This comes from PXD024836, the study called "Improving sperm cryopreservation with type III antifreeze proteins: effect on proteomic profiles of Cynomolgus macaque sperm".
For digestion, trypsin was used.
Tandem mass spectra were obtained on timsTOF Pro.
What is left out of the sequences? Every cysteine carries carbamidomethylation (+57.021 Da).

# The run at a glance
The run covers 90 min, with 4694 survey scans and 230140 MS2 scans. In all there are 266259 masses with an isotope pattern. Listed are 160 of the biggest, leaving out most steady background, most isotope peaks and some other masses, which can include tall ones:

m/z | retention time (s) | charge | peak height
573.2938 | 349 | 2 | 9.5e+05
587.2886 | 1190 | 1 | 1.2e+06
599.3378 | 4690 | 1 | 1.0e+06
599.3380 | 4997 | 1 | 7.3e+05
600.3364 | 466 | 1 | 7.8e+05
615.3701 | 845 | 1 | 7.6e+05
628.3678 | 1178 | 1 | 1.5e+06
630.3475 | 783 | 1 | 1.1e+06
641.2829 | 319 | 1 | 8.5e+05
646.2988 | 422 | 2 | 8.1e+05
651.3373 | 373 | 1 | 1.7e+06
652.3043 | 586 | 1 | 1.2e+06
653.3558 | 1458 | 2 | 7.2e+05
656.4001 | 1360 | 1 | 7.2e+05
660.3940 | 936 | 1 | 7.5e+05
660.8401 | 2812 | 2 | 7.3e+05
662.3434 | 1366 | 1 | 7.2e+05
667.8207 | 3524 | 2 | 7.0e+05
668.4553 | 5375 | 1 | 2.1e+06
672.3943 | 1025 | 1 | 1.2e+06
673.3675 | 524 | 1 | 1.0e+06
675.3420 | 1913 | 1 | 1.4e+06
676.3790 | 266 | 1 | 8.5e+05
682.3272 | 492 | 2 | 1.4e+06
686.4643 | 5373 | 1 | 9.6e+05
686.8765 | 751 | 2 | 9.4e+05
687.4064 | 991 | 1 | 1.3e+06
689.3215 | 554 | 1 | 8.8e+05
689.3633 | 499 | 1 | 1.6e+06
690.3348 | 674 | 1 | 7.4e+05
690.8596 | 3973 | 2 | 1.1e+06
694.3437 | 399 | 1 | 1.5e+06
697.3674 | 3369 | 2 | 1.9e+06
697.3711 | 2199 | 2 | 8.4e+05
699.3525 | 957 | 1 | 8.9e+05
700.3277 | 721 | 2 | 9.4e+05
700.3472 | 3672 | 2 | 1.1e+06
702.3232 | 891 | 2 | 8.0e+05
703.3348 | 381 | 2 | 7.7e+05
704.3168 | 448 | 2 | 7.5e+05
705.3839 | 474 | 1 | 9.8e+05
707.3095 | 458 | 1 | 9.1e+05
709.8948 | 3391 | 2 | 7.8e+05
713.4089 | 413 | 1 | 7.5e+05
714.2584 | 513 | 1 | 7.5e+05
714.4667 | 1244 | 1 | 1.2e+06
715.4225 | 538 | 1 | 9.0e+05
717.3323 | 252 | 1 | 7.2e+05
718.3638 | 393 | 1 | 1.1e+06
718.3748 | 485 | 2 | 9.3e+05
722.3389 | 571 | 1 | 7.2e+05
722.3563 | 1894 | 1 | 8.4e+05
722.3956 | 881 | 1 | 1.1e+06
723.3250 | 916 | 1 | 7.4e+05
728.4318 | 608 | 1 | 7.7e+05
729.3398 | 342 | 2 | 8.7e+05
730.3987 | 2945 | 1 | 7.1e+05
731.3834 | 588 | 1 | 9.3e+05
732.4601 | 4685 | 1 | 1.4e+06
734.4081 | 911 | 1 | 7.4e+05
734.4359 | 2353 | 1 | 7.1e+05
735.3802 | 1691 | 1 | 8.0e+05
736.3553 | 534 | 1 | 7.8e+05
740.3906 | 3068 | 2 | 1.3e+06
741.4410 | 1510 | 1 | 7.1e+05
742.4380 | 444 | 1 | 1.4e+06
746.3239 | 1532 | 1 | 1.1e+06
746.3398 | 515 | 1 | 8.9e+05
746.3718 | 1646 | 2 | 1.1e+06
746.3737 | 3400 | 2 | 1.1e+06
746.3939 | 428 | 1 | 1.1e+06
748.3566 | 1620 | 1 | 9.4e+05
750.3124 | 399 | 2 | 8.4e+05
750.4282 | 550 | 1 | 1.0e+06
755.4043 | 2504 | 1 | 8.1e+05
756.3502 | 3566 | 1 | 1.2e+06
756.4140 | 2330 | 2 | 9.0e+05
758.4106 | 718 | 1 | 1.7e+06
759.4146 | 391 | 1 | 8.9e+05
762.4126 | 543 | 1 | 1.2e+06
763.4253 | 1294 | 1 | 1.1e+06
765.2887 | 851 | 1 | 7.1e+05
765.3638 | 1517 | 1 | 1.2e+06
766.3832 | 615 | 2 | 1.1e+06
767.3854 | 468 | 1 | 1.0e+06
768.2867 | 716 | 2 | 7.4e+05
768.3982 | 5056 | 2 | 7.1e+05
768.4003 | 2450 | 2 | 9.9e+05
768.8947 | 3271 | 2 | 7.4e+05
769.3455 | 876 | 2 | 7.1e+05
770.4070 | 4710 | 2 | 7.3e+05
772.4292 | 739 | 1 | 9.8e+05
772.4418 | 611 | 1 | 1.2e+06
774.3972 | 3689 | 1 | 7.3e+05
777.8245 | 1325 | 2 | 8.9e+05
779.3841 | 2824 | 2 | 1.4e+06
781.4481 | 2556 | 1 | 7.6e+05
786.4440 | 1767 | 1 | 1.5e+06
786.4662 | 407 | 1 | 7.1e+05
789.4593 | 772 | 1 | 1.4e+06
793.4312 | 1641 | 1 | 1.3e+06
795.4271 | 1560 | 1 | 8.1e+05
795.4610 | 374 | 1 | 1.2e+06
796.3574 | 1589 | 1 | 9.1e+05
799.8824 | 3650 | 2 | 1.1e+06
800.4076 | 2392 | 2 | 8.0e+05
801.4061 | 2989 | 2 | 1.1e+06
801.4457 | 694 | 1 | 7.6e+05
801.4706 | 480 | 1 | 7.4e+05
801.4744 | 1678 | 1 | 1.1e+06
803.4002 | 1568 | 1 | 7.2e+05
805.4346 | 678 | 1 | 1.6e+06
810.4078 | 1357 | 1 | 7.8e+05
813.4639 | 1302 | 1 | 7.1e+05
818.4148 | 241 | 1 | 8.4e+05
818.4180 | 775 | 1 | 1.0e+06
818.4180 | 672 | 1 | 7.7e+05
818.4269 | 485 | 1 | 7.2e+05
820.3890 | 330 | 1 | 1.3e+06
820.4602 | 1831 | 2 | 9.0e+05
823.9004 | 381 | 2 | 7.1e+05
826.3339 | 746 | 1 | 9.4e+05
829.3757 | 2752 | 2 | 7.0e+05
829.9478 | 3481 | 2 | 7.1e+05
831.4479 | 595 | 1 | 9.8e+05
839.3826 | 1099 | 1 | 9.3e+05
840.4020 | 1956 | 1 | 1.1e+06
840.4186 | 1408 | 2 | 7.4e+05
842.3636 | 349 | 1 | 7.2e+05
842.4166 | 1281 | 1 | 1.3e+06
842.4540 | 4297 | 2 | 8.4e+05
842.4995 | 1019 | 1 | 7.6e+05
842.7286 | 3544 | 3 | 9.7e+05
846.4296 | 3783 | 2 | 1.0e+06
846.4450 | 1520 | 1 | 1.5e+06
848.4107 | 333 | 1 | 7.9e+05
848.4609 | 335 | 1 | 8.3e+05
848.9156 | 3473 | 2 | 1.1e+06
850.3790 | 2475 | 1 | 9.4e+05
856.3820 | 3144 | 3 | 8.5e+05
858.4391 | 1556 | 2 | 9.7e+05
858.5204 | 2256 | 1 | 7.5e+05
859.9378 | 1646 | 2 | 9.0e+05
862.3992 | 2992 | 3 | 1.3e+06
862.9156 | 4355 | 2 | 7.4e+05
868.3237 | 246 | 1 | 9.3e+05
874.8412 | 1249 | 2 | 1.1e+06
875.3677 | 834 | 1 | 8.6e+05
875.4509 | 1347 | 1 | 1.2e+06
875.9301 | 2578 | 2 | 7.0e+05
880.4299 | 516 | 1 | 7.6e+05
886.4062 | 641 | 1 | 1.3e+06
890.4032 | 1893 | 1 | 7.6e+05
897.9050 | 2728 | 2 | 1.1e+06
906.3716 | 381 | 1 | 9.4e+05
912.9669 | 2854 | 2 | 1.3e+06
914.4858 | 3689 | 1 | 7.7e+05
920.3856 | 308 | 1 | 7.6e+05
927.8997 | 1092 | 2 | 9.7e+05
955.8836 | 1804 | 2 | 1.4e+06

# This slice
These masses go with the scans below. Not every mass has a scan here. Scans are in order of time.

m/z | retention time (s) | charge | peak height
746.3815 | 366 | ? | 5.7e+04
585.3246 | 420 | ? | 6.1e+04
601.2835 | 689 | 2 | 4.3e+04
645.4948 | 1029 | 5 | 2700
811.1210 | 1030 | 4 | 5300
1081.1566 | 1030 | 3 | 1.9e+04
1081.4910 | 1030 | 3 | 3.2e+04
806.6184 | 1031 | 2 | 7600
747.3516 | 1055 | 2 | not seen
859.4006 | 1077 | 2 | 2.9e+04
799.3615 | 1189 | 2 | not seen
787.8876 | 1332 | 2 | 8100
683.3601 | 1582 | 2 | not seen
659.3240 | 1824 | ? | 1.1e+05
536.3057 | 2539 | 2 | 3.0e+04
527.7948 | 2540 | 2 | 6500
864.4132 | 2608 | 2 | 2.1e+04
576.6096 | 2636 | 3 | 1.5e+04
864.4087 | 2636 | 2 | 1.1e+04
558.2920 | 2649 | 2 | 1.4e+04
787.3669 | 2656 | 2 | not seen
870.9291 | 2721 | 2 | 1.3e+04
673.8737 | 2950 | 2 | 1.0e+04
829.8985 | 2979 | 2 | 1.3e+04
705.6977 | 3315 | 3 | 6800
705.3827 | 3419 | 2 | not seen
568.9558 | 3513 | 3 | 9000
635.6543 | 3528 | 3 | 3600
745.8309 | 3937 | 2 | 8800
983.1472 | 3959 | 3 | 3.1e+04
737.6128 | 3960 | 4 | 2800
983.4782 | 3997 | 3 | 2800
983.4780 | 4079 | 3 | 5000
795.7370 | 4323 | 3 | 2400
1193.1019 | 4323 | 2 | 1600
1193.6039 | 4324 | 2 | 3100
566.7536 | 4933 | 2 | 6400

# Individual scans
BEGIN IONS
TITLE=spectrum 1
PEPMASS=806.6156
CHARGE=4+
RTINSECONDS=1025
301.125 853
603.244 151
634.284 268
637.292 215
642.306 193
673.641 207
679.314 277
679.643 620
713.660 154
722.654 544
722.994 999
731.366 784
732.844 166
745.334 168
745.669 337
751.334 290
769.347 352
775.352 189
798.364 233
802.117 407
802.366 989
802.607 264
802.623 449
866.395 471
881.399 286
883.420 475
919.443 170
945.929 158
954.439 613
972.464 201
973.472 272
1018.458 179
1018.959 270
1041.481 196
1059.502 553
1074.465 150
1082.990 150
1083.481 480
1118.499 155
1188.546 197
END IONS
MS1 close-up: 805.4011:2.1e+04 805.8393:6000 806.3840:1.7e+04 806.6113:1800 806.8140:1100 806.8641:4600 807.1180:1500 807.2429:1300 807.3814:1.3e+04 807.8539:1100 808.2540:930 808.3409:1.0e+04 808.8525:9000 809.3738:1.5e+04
Candidate: YHSQSTQVQAHPHSTAFQESAST[Dehydrated]PETWAK (speculative, 15%); or YHSQSTQVQAHPHSTAFQES[Dehydrated]ASTPETWAK (speculative, 15%); or YHSQSTQVQAHPHSTAFQESAS[Dehydrated]TPETWAK (speculative, 10%)
The doubt is over which residue is modified.
Assignments for the leading candidate: b2+ 301.125, b5+ 603.244, b11++ 634.284, b18+++ 679.314, b18+++ isotope 679.643, y6+ 731.366, b20+++ 751.334, precursor-H2O++++ 802.117, precursor-NH3++++ 802.366, precursor-NH3++++ isotope 802.623, y8-H2O+ 883.420, b17-NH3++ 945.929, b17++ 954.439, y9+ 972.464, b18++ 1018.458, b18++ isotope 1018.959, b9-H2O+ 1041.481, b9+ 1059.502, b19-NH3++ 1074.465, b19++ 1082.990, y11+ 1188.546

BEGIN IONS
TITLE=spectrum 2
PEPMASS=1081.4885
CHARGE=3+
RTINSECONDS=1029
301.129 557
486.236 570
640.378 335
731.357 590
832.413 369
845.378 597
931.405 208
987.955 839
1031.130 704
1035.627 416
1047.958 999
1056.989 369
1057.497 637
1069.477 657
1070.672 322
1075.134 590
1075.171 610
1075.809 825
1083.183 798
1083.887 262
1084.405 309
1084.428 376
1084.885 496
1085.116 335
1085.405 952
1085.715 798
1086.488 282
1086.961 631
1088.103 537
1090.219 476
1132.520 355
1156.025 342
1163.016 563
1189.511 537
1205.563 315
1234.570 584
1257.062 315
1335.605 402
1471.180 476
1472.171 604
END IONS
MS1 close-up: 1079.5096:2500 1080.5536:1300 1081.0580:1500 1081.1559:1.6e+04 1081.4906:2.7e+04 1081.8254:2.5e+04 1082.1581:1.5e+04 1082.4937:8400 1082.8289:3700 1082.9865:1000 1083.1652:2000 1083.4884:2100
Candidate: YHSQSTQVQAHPHSTAFQESASTPETWAK with an M+1 precursor (tentative, 60%)
Assignments: b2+ 301.129, y6+ 731.357, y7+ 832.413, b15++ 845.378, b8+ 931.405, y18++ 987.955, y19-NH3++ 1047.958, precursor-H2O+++ 1075.171, y21++ 1156.025, y11-NH3+ 1189.511, b22++ 1205.563, y27++ 1471.180

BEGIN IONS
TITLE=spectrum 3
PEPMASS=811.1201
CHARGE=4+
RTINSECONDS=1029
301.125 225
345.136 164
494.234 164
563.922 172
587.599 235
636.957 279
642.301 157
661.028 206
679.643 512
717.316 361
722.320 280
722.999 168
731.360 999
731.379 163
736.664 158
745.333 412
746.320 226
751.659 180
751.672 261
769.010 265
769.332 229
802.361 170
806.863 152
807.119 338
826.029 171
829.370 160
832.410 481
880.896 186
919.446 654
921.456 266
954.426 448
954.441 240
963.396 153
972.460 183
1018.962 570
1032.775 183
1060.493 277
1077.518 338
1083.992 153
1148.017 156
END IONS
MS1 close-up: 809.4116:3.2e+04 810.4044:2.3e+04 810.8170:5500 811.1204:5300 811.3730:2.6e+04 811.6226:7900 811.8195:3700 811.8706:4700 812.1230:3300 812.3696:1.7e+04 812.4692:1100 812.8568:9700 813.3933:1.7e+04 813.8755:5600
Candidate: YHSQSTQVQAHPHSTAFQESASTPETWAK (good, 90%)
Assignments: b2+ 301.125, int(QES) 345.136, b15+++ 563.922, b16+++ 587.599, b19+++ 722.320, y6+ 731.379, precursor-NH3++++ 806.863, precursor-NH3++++ isotope 807.119, y7+ 832.410, b16++ 880.896, y8+ 919.446, b17++ 954.441, y9-H2O+ 972.460, y10-NH3+ 1060.493, y10+ 1077.518

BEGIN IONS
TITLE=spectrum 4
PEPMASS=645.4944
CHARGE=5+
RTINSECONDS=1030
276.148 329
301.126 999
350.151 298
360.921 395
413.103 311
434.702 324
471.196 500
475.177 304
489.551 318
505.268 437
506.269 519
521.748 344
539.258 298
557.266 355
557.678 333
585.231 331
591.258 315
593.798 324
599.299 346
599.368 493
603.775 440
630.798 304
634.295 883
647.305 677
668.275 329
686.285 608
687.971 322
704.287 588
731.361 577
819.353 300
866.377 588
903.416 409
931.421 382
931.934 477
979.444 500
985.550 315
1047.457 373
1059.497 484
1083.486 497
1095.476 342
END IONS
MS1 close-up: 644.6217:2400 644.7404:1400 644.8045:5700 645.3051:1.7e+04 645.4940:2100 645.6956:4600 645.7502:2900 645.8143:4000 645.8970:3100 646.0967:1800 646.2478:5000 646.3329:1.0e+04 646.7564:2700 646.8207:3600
Candidate: no reliable match

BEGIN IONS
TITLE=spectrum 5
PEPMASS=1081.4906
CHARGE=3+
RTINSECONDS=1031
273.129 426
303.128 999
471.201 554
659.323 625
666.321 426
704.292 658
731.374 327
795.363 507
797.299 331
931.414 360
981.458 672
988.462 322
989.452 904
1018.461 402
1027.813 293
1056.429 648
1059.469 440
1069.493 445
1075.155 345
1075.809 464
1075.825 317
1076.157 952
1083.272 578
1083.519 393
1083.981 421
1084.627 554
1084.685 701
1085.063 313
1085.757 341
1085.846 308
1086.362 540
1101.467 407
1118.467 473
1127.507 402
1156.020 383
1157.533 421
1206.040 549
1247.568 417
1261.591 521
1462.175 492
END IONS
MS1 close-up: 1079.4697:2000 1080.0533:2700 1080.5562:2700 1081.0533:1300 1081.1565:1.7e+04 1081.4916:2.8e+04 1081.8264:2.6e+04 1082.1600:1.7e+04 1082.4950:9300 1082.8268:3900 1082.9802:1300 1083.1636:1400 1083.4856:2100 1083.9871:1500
Candidate: YHSQSTQVQAHPHSTAFQESASTPETWAK with an M+1 precursor (tentative, 45%)
Assignments: a2+ 273.129, int(SQS) 303.128, b6+ 704.292, y6+ 731.374, b8+ 931.414, b18++ 1018.461, b9+ 1059.469, precursor-H2O+++ 1075.155, y21++ 1156.020, y27-H2O++ 1462.175

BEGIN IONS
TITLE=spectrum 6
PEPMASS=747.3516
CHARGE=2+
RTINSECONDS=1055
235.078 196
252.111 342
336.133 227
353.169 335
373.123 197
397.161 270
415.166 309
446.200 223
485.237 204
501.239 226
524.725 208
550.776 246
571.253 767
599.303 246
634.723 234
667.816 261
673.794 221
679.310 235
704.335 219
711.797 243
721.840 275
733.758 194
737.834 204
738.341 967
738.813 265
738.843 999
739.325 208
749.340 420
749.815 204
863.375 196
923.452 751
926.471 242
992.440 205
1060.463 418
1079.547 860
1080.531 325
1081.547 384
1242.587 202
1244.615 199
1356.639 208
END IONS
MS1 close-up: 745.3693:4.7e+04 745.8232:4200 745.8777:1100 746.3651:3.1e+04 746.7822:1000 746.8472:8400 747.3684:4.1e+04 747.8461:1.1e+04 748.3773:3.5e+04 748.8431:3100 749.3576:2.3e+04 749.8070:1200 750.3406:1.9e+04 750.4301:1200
Candidate: HNYGVGESFTVQR (fair, 70%)
Assignments: b2-NH3+ 235.078, b2+ 252.111, b3-H2O+ 397.161, b3+ 415.166, b5+ 571.253, precursor-H2O++ 738.341, precursor-NH3++ 738.843, b7-H2O+ 739.325, y8+ 923.452, y10+ 1079.547, y11+ 1242.587, y12+ 1356.639

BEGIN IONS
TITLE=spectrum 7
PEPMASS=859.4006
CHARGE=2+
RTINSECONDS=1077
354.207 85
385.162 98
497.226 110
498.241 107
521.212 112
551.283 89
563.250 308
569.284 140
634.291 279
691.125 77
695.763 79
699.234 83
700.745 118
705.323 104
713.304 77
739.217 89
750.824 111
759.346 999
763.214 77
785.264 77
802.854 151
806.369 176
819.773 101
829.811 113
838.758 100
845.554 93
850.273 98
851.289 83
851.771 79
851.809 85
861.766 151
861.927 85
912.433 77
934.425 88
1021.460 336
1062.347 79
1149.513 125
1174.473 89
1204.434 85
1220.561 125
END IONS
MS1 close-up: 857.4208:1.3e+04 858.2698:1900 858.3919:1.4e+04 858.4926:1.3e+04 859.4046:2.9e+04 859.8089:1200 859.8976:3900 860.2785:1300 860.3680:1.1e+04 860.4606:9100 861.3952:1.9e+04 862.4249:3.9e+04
Candidate: LSPAEAQSQTAAGAMER (firm, 99%)
Assignments: int(PAEAQ) 497.226, b5+ 498.241, y5+ 563.250, b6+ 569.284, y6+ 634.291, y7+ 705.323, y15-NH3++ 750.824, y15++ 759.346, y16++ 802.854, y8+ 806.369, b9+ 912.433, y9+ 934.425, y10+ 1021.460, y11+ 1149.513, y12+ 1220.561

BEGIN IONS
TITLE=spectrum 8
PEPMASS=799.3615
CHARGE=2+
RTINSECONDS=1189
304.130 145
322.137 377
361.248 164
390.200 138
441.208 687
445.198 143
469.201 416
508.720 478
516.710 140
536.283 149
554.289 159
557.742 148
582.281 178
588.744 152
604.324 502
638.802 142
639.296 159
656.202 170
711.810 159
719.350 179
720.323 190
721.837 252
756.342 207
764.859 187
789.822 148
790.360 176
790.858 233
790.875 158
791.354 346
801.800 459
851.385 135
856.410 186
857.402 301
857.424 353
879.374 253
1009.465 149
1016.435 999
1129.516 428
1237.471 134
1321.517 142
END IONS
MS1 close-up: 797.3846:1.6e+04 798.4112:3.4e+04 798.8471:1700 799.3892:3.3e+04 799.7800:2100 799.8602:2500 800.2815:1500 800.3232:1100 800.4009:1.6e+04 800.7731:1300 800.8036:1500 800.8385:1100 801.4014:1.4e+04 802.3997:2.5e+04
Candidate: ASYFICHDQDTIK (firm, 99%)
Assignments: b3-H2O+ 304.130, b3+ 322.137, y3+ 361.248, a4+ 441.208, b4+ 469.201, y8++ 508.720, a5+ 554.289, b5+ 582.281, y5+ 604.324, y10++ 638.802, y11-NH3++ 711.810, y6+ 719.350, y11++ 720.323, precursor-H2O++ 790.360, precursor-NH3++ 790.858, precursor-NH3++ isotope 791.354, y7+ 856.410, b7+ 879.374, y8+ 1016.435, y9+ 1129.516, b10+ 1237.471, b11-NH3+ 1321.517

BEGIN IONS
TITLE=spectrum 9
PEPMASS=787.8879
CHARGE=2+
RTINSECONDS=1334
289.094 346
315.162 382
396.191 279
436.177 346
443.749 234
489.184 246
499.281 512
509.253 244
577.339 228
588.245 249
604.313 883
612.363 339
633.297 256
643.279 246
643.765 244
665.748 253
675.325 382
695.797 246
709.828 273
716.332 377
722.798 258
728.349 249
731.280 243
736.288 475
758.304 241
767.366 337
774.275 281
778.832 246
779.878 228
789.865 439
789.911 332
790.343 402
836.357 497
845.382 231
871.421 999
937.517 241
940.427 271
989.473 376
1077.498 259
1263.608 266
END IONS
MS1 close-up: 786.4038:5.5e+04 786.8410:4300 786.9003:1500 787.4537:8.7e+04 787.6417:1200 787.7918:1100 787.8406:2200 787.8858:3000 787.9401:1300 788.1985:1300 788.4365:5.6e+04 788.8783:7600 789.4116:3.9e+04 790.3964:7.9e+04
Candidate: VQSAILQVQGDCEK (good, 90%)
Assignments: b3+ 315.162, b5+ 499.281, b6+ 612.363, y6+ 736.288

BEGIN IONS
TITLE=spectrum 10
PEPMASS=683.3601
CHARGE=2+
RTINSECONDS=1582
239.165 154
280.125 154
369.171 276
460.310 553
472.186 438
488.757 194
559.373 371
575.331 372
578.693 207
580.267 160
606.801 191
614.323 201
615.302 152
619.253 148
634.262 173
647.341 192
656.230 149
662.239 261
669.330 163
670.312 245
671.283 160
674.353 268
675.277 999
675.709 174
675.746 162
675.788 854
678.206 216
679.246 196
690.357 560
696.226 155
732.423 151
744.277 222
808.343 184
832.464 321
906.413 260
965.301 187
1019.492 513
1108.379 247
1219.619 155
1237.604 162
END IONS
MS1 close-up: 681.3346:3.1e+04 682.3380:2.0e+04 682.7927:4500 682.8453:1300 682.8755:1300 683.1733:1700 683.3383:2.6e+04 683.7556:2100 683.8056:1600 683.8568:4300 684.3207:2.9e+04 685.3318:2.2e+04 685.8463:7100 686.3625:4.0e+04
Candidate: KEEFTGDVLLSK (good, 90%)
Assignments: b3-H2O+ 369.171, y4+ 460.310, y5+ 559.373, precursor-H2O++ 674.353, y8+ 832.464, b8+ 906.413, b9+ 1019.492, b11+ 1219.619, y11+ 1237.604

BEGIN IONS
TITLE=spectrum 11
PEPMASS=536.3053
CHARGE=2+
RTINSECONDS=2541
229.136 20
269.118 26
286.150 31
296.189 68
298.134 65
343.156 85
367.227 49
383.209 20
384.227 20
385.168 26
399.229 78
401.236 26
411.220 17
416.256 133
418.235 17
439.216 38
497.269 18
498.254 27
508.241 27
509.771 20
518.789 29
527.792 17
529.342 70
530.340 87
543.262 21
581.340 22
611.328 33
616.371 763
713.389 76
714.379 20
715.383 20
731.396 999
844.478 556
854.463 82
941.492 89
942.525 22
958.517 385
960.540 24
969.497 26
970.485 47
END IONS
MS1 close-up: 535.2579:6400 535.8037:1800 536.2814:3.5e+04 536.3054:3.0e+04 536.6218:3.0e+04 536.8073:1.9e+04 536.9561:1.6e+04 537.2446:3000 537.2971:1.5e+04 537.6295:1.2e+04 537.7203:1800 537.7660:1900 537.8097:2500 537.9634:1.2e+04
Candidate: LNIDSIIQR (firm, 99%)
Assignments: y2-NH3+ 286.150, int(NID) 343.156, y3-NH3+ 399.229, y3+ 416.256, b4-NH3+ 439.216, precursor-NH3++ 527.792, y4+ 529.342, y5+ 616.371, y6-H2O+ 713.389, y6+ 731.396, y7+ 844.478, y8-NH3+ 941.492, y8+ 958.517

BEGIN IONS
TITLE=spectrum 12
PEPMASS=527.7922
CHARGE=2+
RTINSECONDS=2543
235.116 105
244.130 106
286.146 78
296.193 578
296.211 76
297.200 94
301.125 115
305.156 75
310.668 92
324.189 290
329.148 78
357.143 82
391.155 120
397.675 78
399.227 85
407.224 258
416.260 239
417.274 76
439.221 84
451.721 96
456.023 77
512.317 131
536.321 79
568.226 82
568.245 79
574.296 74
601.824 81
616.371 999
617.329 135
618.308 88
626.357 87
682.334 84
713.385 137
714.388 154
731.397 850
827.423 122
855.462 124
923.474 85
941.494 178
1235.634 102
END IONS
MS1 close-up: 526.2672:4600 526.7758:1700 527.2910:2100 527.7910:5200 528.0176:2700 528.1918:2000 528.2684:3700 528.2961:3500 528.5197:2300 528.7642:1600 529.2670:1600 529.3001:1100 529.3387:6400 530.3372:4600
Against scan 11, this peptide measures about 17.03 Da lighter. The peaks in common include scan 11's y3+, y5+ and y6+. Shifted by that mass: that scan's y8+ to 941.494.
Candidate: LN[Ammonia-loss]IDSIIQR (tentative, 60%)
Assignments: y2-NH3+ 286.146, a3+ 296.193, b3+ 324.189, y3-NH3+ 399.227, y3+ 416.260, b4+ 439.221, y4-NH3+ 512.317, y5+ 616.371, y6-H2O+ 713.385, y6+ 731.397, y8-H2O+ 923.474, y8+ 941.494

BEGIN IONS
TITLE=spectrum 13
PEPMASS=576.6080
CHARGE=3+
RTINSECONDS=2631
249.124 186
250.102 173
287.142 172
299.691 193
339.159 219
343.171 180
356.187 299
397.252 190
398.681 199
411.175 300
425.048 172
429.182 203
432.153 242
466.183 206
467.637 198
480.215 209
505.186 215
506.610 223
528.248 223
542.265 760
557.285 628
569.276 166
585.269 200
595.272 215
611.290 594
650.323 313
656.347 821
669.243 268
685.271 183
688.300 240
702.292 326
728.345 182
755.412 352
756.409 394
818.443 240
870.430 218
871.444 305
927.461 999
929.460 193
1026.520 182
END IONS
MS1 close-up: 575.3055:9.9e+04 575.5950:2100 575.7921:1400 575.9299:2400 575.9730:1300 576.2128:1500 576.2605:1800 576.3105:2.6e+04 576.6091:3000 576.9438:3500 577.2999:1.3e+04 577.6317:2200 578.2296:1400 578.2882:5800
Candidate: WQNLCVGDVVCLHK (firm, 99%)
Assignments: int(QNL) 356.187, y3+ 397.252, b3-H2O+ 411.175, b3+ 429.182, b4+ 542.265, y4+ 557.285, y10-NH3++ 585.269, y11++ 650.323, y5+ 656.347, b5-NH3+ 685.271, b5+ 702.292, y6+ 755.412, y8+ 927.461, y9+ 1026.520

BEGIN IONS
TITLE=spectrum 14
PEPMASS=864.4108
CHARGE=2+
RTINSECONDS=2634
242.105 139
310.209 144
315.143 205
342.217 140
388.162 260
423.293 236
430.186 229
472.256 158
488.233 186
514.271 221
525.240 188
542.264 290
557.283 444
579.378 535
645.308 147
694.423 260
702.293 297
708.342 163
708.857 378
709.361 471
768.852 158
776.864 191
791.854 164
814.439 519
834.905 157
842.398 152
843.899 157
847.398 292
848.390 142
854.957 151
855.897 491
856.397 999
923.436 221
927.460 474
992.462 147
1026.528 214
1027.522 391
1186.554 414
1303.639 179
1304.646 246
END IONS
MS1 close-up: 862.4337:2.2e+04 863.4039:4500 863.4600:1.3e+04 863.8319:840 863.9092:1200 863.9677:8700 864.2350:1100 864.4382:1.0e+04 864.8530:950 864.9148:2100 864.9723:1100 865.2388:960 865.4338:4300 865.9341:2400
Same neutral mass as scan 13, at another charge and at about the same time. Recurring here: scan 13's b4+, b5+, y4+, y8+ and y9+.
Candidate: WQNLCVGDVVCLHK (good, 90%)
Assignments: b2+ 315.143, int(NLC) 388.162, int(VVCL) 472.256, a4+ 514.271, b4-NH3+ 525.240, b4+ 542.264, y4+ 557.283, b5+ 702.293, precursor-NH3++ 855.897, precursor-NH3++ isotope 856.397, y8+ 927.460, y9+ 1026.528, y10+ 1186.554
Probable co-eluting peptide: VPIIGVGGVSSGQDALEK (2+, m/z 863.46): b3+ 310.209, b4+ 423.293, b6+ 579.378, y14+ 1303.639

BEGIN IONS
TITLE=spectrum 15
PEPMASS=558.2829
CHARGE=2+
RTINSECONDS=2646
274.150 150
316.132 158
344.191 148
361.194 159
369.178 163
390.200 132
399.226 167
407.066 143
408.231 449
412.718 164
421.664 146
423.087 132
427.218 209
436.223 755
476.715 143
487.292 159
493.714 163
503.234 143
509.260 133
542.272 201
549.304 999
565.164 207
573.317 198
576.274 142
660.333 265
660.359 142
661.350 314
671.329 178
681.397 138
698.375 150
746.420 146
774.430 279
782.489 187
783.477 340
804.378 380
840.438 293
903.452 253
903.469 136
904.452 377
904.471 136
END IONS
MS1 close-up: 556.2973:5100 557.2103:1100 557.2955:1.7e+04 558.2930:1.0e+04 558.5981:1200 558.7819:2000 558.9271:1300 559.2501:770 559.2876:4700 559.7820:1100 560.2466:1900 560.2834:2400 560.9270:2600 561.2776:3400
Candidate: FQGLQHLLC (tentative, 50%)
Assignments: b3-NH3+ 316.132, b7++ 412.718, y4+ 542.272, y7+ 840.438

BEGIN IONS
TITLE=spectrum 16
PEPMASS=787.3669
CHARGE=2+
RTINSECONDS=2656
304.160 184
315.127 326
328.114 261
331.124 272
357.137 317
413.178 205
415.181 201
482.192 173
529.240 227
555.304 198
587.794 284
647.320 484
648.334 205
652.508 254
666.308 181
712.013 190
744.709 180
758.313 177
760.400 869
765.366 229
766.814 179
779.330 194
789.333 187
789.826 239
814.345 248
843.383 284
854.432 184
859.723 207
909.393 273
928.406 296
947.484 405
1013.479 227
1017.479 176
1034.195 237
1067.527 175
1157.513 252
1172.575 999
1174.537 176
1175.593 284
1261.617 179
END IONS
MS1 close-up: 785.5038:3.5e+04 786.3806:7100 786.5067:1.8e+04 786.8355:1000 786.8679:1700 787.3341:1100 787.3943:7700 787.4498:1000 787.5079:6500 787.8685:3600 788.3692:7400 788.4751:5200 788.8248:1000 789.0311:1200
Candidate: GQESPEWITQGWR (fair, 80%)
Assignments: b3+ 315.127, int(PEW) 413.178, y5+ 647.320, y6+ 760.400, y9+ 1172.575

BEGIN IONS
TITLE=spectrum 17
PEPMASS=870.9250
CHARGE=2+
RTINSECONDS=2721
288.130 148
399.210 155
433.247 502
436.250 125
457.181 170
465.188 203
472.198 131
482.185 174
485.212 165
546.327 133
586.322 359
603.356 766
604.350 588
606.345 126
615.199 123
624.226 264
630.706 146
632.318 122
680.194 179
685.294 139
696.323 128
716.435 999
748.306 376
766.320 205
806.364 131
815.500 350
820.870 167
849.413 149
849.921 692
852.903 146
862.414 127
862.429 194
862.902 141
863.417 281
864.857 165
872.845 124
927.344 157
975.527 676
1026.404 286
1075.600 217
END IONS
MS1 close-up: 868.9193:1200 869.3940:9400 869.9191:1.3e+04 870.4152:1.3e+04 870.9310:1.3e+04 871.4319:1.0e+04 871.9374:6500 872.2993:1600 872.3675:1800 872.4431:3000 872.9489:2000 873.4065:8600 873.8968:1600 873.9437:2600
Candidate: FTTDDSVCVLGISK[Carbamyl]R (tentative, 40%)
Assignments: y3+ 433.247, b4+ 465.188, y4+ 546.327, y5-NH3+ 586.322, y5+ 603.356, y6+ 716.435, b7-H2O+ 748.306, b7+ 766.320, y7+ 815.500, precursor-NH3++ 862.414, y8+ 975.527

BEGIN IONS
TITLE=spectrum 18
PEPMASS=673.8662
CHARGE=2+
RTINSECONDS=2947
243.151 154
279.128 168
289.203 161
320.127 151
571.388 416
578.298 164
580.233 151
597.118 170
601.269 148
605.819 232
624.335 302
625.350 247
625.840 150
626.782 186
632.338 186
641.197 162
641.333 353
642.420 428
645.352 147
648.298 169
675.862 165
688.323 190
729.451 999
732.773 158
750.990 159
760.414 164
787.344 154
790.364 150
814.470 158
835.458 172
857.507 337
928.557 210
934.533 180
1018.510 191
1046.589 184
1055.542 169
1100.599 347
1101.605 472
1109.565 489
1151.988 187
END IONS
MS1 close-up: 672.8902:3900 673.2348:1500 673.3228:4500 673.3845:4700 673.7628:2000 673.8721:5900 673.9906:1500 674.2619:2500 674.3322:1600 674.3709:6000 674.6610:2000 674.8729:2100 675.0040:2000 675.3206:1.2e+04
Candidate: VFGDAQSALIGLR (firm, 99%)
Assignments: y5+ 571.388, b6-NH3+ 601.269, y12++ 624.335, y6+ 642.420, y7+ 729.451, y8+ 857.507, y9+ 928.557, y11+ 1100.599, y11+ isotope 1101.605

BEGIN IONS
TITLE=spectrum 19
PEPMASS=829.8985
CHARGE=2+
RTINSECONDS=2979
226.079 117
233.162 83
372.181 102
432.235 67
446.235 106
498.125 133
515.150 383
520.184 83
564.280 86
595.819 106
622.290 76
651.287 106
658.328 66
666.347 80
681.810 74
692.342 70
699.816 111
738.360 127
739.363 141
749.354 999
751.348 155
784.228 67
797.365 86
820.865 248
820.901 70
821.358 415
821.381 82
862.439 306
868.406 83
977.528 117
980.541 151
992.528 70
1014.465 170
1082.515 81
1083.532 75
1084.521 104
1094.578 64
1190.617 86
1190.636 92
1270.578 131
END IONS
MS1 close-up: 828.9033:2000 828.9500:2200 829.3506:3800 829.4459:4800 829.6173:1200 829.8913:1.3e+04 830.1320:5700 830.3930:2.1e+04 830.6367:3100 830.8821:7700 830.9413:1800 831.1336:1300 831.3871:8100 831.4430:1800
Candidate: FLQGMGYIPSASMTR (good, 90%)
Assignments: a2+ 233.162, b3-NH3+ 372.181, b4+ 446.235, y13++ 699.816, y7+ 749.354, b7+ 797.365, precursor-H2O++ 820.901, precursor-NH3++ 821.381, y8+ 862.439, y10+ 1082.515, y12+ 1270.578

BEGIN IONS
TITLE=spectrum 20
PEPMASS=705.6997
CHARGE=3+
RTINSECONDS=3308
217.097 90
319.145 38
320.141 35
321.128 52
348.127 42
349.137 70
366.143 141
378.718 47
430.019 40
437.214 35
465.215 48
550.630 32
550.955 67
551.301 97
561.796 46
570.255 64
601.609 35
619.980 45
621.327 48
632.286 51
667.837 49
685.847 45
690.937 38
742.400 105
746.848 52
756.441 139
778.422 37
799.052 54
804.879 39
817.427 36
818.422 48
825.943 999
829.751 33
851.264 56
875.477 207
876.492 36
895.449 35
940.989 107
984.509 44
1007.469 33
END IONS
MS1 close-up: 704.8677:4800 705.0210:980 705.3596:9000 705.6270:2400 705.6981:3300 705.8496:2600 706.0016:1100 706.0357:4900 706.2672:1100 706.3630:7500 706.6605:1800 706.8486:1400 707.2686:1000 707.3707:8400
Candidate: FSMVPALQQELDSRPQLR (good, 90%)
Assignments: b2-H2O+ 217.097, b3+ 366.143, y6++ 378.718, b4+ 465.215, y10++ 621.327, y6+ 756.441, y14-NH3++ 817.427, y14++ 825.943, y15++ 875.477, y16++ 940.989, y17++ 984.509

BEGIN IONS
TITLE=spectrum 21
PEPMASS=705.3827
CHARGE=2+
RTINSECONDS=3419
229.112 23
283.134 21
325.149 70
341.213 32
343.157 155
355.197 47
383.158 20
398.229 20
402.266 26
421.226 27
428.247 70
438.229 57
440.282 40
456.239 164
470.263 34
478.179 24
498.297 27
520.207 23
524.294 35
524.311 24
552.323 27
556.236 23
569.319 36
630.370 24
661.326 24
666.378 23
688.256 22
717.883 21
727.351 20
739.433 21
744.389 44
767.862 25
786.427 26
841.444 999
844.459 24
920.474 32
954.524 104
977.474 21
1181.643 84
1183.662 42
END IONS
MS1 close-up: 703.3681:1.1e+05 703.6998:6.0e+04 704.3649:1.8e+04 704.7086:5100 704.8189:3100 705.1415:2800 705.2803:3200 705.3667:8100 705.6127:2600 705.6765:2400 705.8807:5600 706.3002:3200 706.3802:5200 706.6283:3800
Candidate: EVNLLPDNLLNR (good, 90%)
Assignments: b2+ 229.112, b3-H2O+ 325.149, int(NLL) 341.213, b3+ 343.157, y7++ 421.226, a4+ 428.247, b4-H2O+ 438.229, int(VNLL) 440.282, b4+ 456.239, y4-NH3+ 498.297, b5+ 569.319, b6+ 666.378, y6-NH3+ 727.351, y6+ 744.389, y7+ 841.444, y8+ 954.524, y10+ 1181.643

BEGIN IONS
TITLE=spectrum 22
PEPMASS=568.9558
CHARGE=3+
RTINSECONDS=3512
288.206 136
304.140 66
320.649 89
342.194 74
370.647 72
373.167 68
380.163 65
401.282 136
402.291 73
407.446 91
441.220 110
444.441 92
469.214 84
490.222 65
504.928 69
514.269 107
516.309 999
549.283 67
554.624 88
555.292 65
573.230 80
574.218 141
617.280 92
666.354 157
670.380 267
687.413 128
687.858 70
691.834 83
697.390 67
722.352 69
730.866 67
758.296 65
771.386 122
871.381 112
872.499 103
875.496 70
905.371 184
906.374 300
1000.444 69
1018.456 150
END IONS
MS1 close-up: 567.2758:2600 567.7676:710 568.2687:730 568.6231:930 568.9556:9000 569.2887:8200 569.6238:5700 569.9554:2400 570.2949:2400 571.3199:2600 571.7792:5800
Candidate: FPSHFSSDLK[Carbamyl]DLLR (good, 90%)
Assignments: y2+ 288.206, y3+ 401.282, a4+ 441.220, b4+ 469.214, y4+ 516.309, y5-NH3+ 670.380, y5+ 687.413, y12-NH3++ 722.352, y12++ 730.866, b8+ 905.371, b9-H2O+ 1000.444, b9+ 1018.456

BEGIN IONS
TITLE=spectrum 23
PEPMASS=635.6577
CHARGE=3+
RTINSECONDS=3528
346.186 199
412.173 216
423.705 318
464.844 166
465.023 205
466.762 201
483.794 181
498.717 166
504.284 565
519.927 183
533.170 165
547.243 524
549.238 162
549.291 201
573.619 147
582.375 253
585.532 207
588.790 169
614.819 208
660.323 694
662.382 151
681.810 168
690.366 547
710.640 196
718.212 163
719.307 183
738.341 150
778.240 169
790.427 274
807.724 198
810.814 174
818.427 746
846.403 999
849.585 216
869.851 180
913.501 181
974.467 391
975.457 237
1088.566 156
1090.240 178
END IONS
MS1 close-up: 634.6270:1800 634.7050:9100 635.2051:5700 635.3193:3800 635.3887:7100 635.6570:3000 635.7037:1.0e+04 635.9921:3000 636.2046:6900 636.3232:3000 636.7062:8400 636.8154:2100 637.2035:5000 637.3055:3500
Candidate: HLGPVWQLQWIEQDR (firm, 99%)
Assignments: y6++ 423.705, b5+ 504.284, y4+ 547.243, b10-NH3++ 614.819, y5+ 660.323, b6+ 690.366, a7+ 790.427, b7+ 818.427, y6+ 846.403, b8-H2O+ 913.501, y7+ 974.467

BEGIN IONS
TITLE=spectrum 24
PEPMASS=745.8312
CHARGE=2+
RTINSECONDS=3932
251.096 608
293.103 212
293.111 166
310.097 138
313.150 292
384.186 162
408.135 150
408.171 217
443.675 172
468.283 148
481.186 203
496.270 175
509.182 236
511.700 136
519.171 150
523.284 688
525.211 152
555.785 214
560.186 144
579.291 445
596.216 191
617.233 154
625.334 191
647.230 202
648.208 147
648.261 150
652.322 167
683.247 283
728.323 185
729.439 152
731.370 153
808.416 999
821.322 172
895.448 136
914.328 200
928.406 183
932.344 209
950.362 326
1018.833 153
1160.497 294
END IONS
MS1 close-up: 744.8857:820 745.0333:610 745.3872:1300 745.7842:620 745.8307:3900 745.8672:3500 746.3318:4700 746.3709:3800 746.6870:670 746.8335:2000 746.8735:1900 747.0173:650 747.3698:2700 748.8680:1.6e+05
Candidate: SYEESSPSTPIFF (good, 90%)
Assignments: y2+ 313.150, a4+ 481.186, int(PSTPI) 496.270, b4+ 509.182, y4+ 523.284, b5+ 596.216, b6+ 683.247, y7+ 808.416, y8+ 895.448, b9-H2O+ 950.362, b11-H2O+ 1160.497

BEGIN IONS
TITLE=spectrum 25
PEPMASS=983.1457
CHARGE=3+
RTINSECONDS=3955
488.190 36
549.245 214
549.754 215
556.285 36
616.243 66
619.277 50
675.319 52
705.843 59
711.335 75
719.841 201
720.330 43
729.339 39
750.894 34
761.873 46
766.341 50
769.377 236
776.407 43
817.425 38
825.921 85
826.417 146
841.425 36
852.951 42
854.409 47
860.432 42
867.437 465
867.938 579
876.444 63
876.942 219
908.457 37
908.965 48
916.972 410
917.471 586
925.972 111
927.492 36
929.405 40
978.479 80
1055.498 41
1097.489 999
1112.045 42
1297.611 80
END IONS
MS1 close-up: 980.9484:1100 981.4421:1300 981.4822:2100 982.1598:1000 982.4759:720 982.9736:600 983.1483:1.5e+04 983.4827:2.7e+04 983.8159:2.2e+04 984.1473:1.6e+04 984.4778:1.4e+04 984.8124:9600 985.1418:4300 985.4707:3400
Candidate: ETAEAFLGHPVTNAVITVPAYFNDSQR (good, 90%)
Assignments: y9++ 549.245, y5+ 619.277, b13-H2O++ 675.319, y12++ 705.843, b14-NH3++ 711.335, b14++ 719.841, y6+ 766.341, b15++ 769.377, b16-NH3++ 817.425, b16++ 825.921, b16++ isotope 826.417, b17-H2O++ 867.437, b17-NH3++ 867.938, b17++ 876.444, b18-H2O++ 916.972, b18-NH3++ 917.471, b18++ 925.972, y7+ 929.405, y9+ 1097.489, y11+ 1297.611

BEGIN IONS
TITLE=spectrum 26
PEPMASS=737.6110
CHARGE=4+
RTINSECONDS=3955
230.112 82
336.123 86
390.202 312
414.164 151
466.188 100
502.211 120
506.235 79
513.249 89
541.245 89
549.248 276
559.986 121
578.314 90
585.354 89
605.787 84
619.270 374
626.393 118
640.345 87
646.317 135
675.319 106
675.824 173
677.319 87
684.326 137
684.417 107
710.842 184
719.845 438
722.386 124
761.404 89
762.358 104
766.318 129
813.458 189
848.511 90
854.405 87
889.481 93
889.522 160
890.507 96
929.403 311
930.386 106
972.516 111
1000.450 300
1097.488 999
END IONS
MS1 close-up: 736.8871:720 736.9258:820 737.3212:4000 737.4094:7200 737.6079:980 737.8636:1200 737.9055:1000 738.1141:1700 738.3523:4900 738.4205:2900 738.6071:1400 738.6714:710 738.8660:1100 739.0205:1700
Same neutral mass as scan 25, at another charge and at about the same time. Shared peaks include scan 25's b14++, y5+, y7+, y9+ and y9++.
Candidate: ETAEAFLGHPVTNAVITVPAYFNDSQR (good, 90%)
Assignments: y3+ 390.202, b5+ 502.211, y9++ 549.248, y5+ 619.270, b13-H2O++ 675.319, b13-H2O++ isotope 675.824, b13++ 684.326, b14-H2O++ 710.842, b14++ 719.845, b7+ 762.358, y7+ 929.403, y8+ 1000.450, y9+ 1097.488

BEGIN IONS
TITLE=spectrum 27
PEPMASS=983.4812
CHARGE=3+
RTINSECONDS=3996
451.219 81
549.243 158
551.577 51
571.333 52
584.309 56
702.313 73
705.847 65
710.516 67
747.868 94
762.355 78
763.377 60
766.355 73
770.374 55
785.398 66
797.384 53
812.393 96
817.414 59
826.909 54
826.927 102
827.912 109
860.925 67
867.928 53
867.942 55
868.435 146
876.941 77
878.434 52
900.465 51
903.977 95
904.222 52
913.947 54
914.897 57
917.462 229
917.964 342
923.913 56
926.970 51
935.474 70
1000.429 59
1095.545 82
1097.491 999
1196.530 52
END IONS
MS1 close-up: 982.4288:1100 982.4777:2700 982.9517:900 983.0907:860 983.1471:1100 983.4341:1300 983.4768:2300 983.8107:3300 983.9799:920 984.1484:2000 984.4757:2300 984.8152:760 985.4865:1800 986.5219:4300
Candidate: ETAEAFLGHPVTNAVITVPAYFNDSQR with an M+1 precursor (speculative, 20%); or ETAEAFLGHPVTN[Deamidated]AVITVPAYFNDSQR (speculative, 5%)
Deamidation and a 13C precursor both add about 1 Da.
Assignments for the leading candidate: y9++ 549.243, y12++ 705.847, b7+ 762.355, y6+ 766.355, b16-NH3++ 817.414, b17-NH3++ 867.942, b18-NH3++ 917.462, b18-NH3++ isotope 917.964, y8+ 1000.429, y9+ 1097.491

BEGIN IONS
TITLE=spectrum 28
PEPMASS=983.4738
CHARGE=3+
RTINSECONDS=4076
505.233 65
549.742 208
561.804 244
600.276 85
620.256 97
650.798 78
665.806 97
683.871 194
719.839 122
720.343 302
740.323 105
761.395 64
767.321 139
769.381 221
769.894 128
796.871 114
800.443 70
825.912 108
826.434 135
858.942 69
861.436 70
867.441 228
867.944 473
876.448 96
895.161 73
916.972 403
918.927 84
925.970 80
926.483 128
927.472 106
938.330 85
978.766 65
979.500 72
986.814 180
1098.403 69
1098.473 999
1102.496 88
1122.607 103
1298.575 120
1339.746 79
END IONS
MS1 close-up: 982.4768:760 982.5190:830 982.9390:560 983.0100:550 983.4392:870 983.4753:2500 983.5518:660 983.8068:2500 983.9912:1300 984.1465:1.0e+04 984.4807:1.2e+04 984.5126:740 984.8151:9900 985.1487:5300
Relative to scan 25, this peptide measures about 0.98 Da heavier. The peaks in common include scan 25's b14++, b15++, b16++, b17++ and b18++. Shifted by that mass, divided by the ion's charge: that scan's y5+ to 620.256, y6+ to 767.321, y9+ to 1098.473, y9++ to 549.742, y11+ to 1298.575.
Candidate: ETAEAFLGHPVTNAVITVPAYFN[Deamidated]DSQR (good, 85%)
Assignments: y4+ 505.233, y9++ 549.742, y5+ 620.256, b14++ 719.839, y6+ 767.321, b15++ 769.381, b16++ 825.912, b17-H2O++ 867.441, b17-NH3++ 867.944, b17++ 876.448, b18-H2O++ 916.972, b18++ 925.970, y9+ 1098.473, y11+ 1298.575

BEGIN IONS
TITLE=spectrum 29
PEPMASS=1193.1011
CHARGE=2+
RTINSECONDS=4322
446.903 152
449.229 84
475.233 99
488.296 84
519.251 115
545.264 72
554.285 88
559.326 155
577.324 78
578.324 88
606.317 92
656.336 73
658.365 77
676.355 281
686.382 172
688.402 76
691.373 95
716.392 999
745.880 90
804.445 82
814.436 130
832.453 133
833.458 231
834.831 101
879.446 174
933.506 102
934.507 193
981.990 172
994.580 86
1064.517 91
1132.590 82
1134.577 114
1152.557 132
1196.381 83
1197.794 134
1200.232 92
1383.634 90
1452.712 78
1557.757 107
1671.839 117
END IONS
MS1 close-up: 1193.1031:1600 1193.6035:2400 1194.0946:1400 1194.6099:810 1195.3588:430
Candidate: FISGSLAGVTAQTCIYPMEVLK (good, 90%)
Assignments: y4+ 488.296, b7-H2O+ 658.365, b7+ 676.355, y6+ 716.392, b9-H2O+ 814.436, b9+ 832.453, y7+ 879.446, b10+ 933.506, y18-H2O++ 981.990, b12+ 1132.590, y9-H2O+ 1134.577, y9+ 1152.557, y12+ 1452.712

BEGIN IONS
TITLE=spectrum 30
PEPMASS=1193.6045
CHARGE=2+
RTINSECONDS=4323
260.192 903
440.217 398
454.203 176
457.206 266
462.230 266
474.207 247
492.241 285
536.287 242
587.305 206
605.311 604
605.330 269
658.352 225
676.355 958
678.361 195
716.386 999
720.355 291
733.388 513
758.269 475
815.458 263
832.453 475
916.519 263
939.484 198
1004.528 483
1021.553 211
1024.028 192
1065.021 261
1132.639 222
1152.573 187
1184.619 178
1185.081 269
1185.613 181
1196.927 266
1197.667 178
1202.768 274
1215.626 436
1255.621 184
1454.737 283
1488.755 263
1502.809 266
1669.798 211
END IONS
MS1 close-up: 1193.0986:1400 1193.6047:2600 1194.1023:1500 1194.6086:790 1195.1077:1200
Candidate: FISGSLAGVTAQTCIYPMEVLK with an M+1 precursor (good, 85%)
Assignments: y2+ 260.192, int(PMEV) 457.206, b5+ 492.241, b6-H2O+ 587.305, b6+ 605.330, b7-H2O+ 658.352, b7+ 676.355, y6+ 716.386, b8+ 733.388, b9+ 832.453, b11+ 1004.528, y9+ 1152.573, precursor-NH3++ 1184.619, b13-H2O+ 1215.626, b15-H2O+ 1488.755, b16+ 1669.798

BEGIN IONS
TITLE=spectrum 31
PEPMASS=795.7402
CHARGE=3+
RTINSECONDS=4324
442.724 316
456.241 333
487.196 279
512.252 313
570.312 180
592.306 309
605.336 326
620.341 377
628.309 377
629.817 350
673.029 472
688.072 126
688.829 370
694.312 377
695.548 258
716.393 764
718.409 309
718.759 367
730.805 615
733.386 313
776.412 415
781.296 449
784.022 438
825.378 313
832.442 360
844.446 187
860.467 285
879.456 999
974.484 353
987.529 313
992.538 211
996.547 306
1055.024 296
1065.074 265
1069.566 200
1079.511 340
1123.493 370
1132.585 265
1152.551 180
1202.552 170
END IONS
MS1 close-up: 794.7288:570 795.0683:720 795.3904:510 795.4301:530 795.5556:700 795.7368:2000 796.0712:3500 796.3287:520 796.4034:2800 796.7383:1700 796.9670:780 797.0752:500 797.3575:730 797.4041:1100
The same neutral mass as scan 29, at another charge and at about the same time. The peaks in common include that scan's b9+, b12+, y6+, y7+ and y9+.
Candidate: FISGSLAGVTAQTCIYPMEVLK (good, 90%)
Assignments: y6+ 716.393, b8+ 733.386, b9+ 832.442, y7+ 879.456, y8+ 992.538, b12+ 1132.585, y9+ 1152.551

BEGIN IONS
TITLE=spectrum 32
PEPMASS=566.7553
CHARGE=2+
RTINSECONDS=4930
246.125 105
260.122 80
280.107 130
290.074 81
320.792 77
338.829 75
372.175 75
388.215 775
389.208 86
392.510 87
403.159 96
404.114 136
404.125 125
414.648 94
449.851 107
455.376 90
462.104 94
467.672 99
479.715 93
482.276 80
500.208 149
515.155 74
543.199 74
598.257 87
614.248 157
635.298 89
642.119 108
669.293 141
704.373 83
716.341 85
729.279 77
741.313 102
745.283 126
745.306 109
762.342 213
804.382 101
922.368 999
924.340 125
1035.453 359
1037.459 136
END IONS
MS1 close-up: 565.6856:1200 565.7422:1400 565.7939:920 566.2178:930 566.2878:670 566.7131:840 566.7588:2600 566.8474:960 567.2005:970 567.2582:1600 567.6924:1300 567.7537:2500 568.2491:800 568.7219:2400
Candidate: PLCENMPSGK (firm, 99%)
Assignments: y4+ 388.215, int(LCE) 403.159, b4+ 500.208, b5+ 614.248, b6+ 745.306, y7+ 762.342, y8+ 922.368, y9+ 1035.453

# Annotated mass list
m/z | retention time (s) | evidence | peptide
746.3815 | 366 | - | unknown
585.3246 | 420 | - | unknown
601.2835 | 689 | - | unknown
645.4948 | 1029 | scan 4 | unknown
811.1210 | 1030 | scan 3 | YHSQSTQVQAHPHSTAFQESASTPETWAK
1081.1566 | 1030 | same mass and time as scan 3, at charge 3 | YHSQSTQVQAHPHSTAFQESASTPETWAK
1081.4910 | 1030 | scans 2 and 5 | YHSQSTQVQAHPHSTAFQESASTPETWAK with an M+1 precursor (uncertain)
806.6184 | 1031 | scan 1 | YHSQSTQVQAHPHSTAFQESAST[Dehydrated]PETWAK (only a guess)
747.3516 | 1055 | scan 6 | HNYGVGESFTVQR (uncertain)
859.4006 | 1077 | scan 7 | LSPAEAQSQTAAGAMER
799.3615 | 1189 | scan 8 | ASYFICHDQDTIK
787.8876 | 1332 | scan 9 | VQSAILQVQGDCEK
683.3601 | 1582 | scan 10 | KEEFTGDVLLSK
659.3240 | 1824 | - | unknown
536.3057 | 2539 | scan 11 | LNIDSIIQR
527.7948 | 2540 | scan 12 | LN[Ammonia-loss]IDSIIQR (uncertain)
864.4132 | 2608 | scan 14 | WQNLCVGDVVCLHK
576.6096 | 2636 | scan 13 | WQNLCVGDVVCLHK
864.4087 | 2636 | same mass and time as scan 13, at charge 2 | WQNLCVGDVVCLHK
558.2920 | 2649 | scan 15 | FQGLQHLLC (only a guess)
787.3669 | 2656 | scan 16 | GQESPEWITQGWR (uncertain)
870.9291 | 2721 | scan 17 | FTTDDSVCVLGISK[Carbamyl]R (only a guess)
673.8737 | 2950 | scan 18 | VFGDAQSALIGLR
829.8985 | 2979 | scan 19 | FLQGMGYIPSASMTR
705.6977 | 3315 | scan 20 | FSMVPALQQELDSRPQLR
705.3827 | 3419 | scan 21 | EVNLLPDNLLNR
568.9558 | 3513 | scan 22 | FPSHFSSDLK[Carbamyl]DLLR
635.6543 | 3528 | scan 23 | HLGPVWQLQWIEQDR
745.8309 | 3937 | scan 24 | SYEESSPSTPIFF
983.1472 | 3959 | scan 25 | ETAEAFLGHPVTNAVITVPAYFNDSQR
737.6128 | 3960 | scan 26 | ETAEAFLGHPVTNAVITVPAYFNDSQR
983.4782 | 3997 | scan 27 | ETAEAFLGHPVTNAVITVPAYFNDSQR with an M+1 precursor (only a guess)
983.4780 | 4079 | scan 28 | ETAEAFLGHPVTNAVITVPAYFN[Deamidated]DSQR
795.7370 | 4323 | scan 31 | FISGSLAGVTAQTCIYPMEVLK
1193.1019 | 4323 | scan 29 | FISGSLAGVTAQTCIYPMEVLK
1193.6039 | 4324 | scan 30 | FISGSLAGVTAQTCIYPMEVLK with an M+1 precursor
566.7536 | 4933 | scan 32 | PLCENMPSGK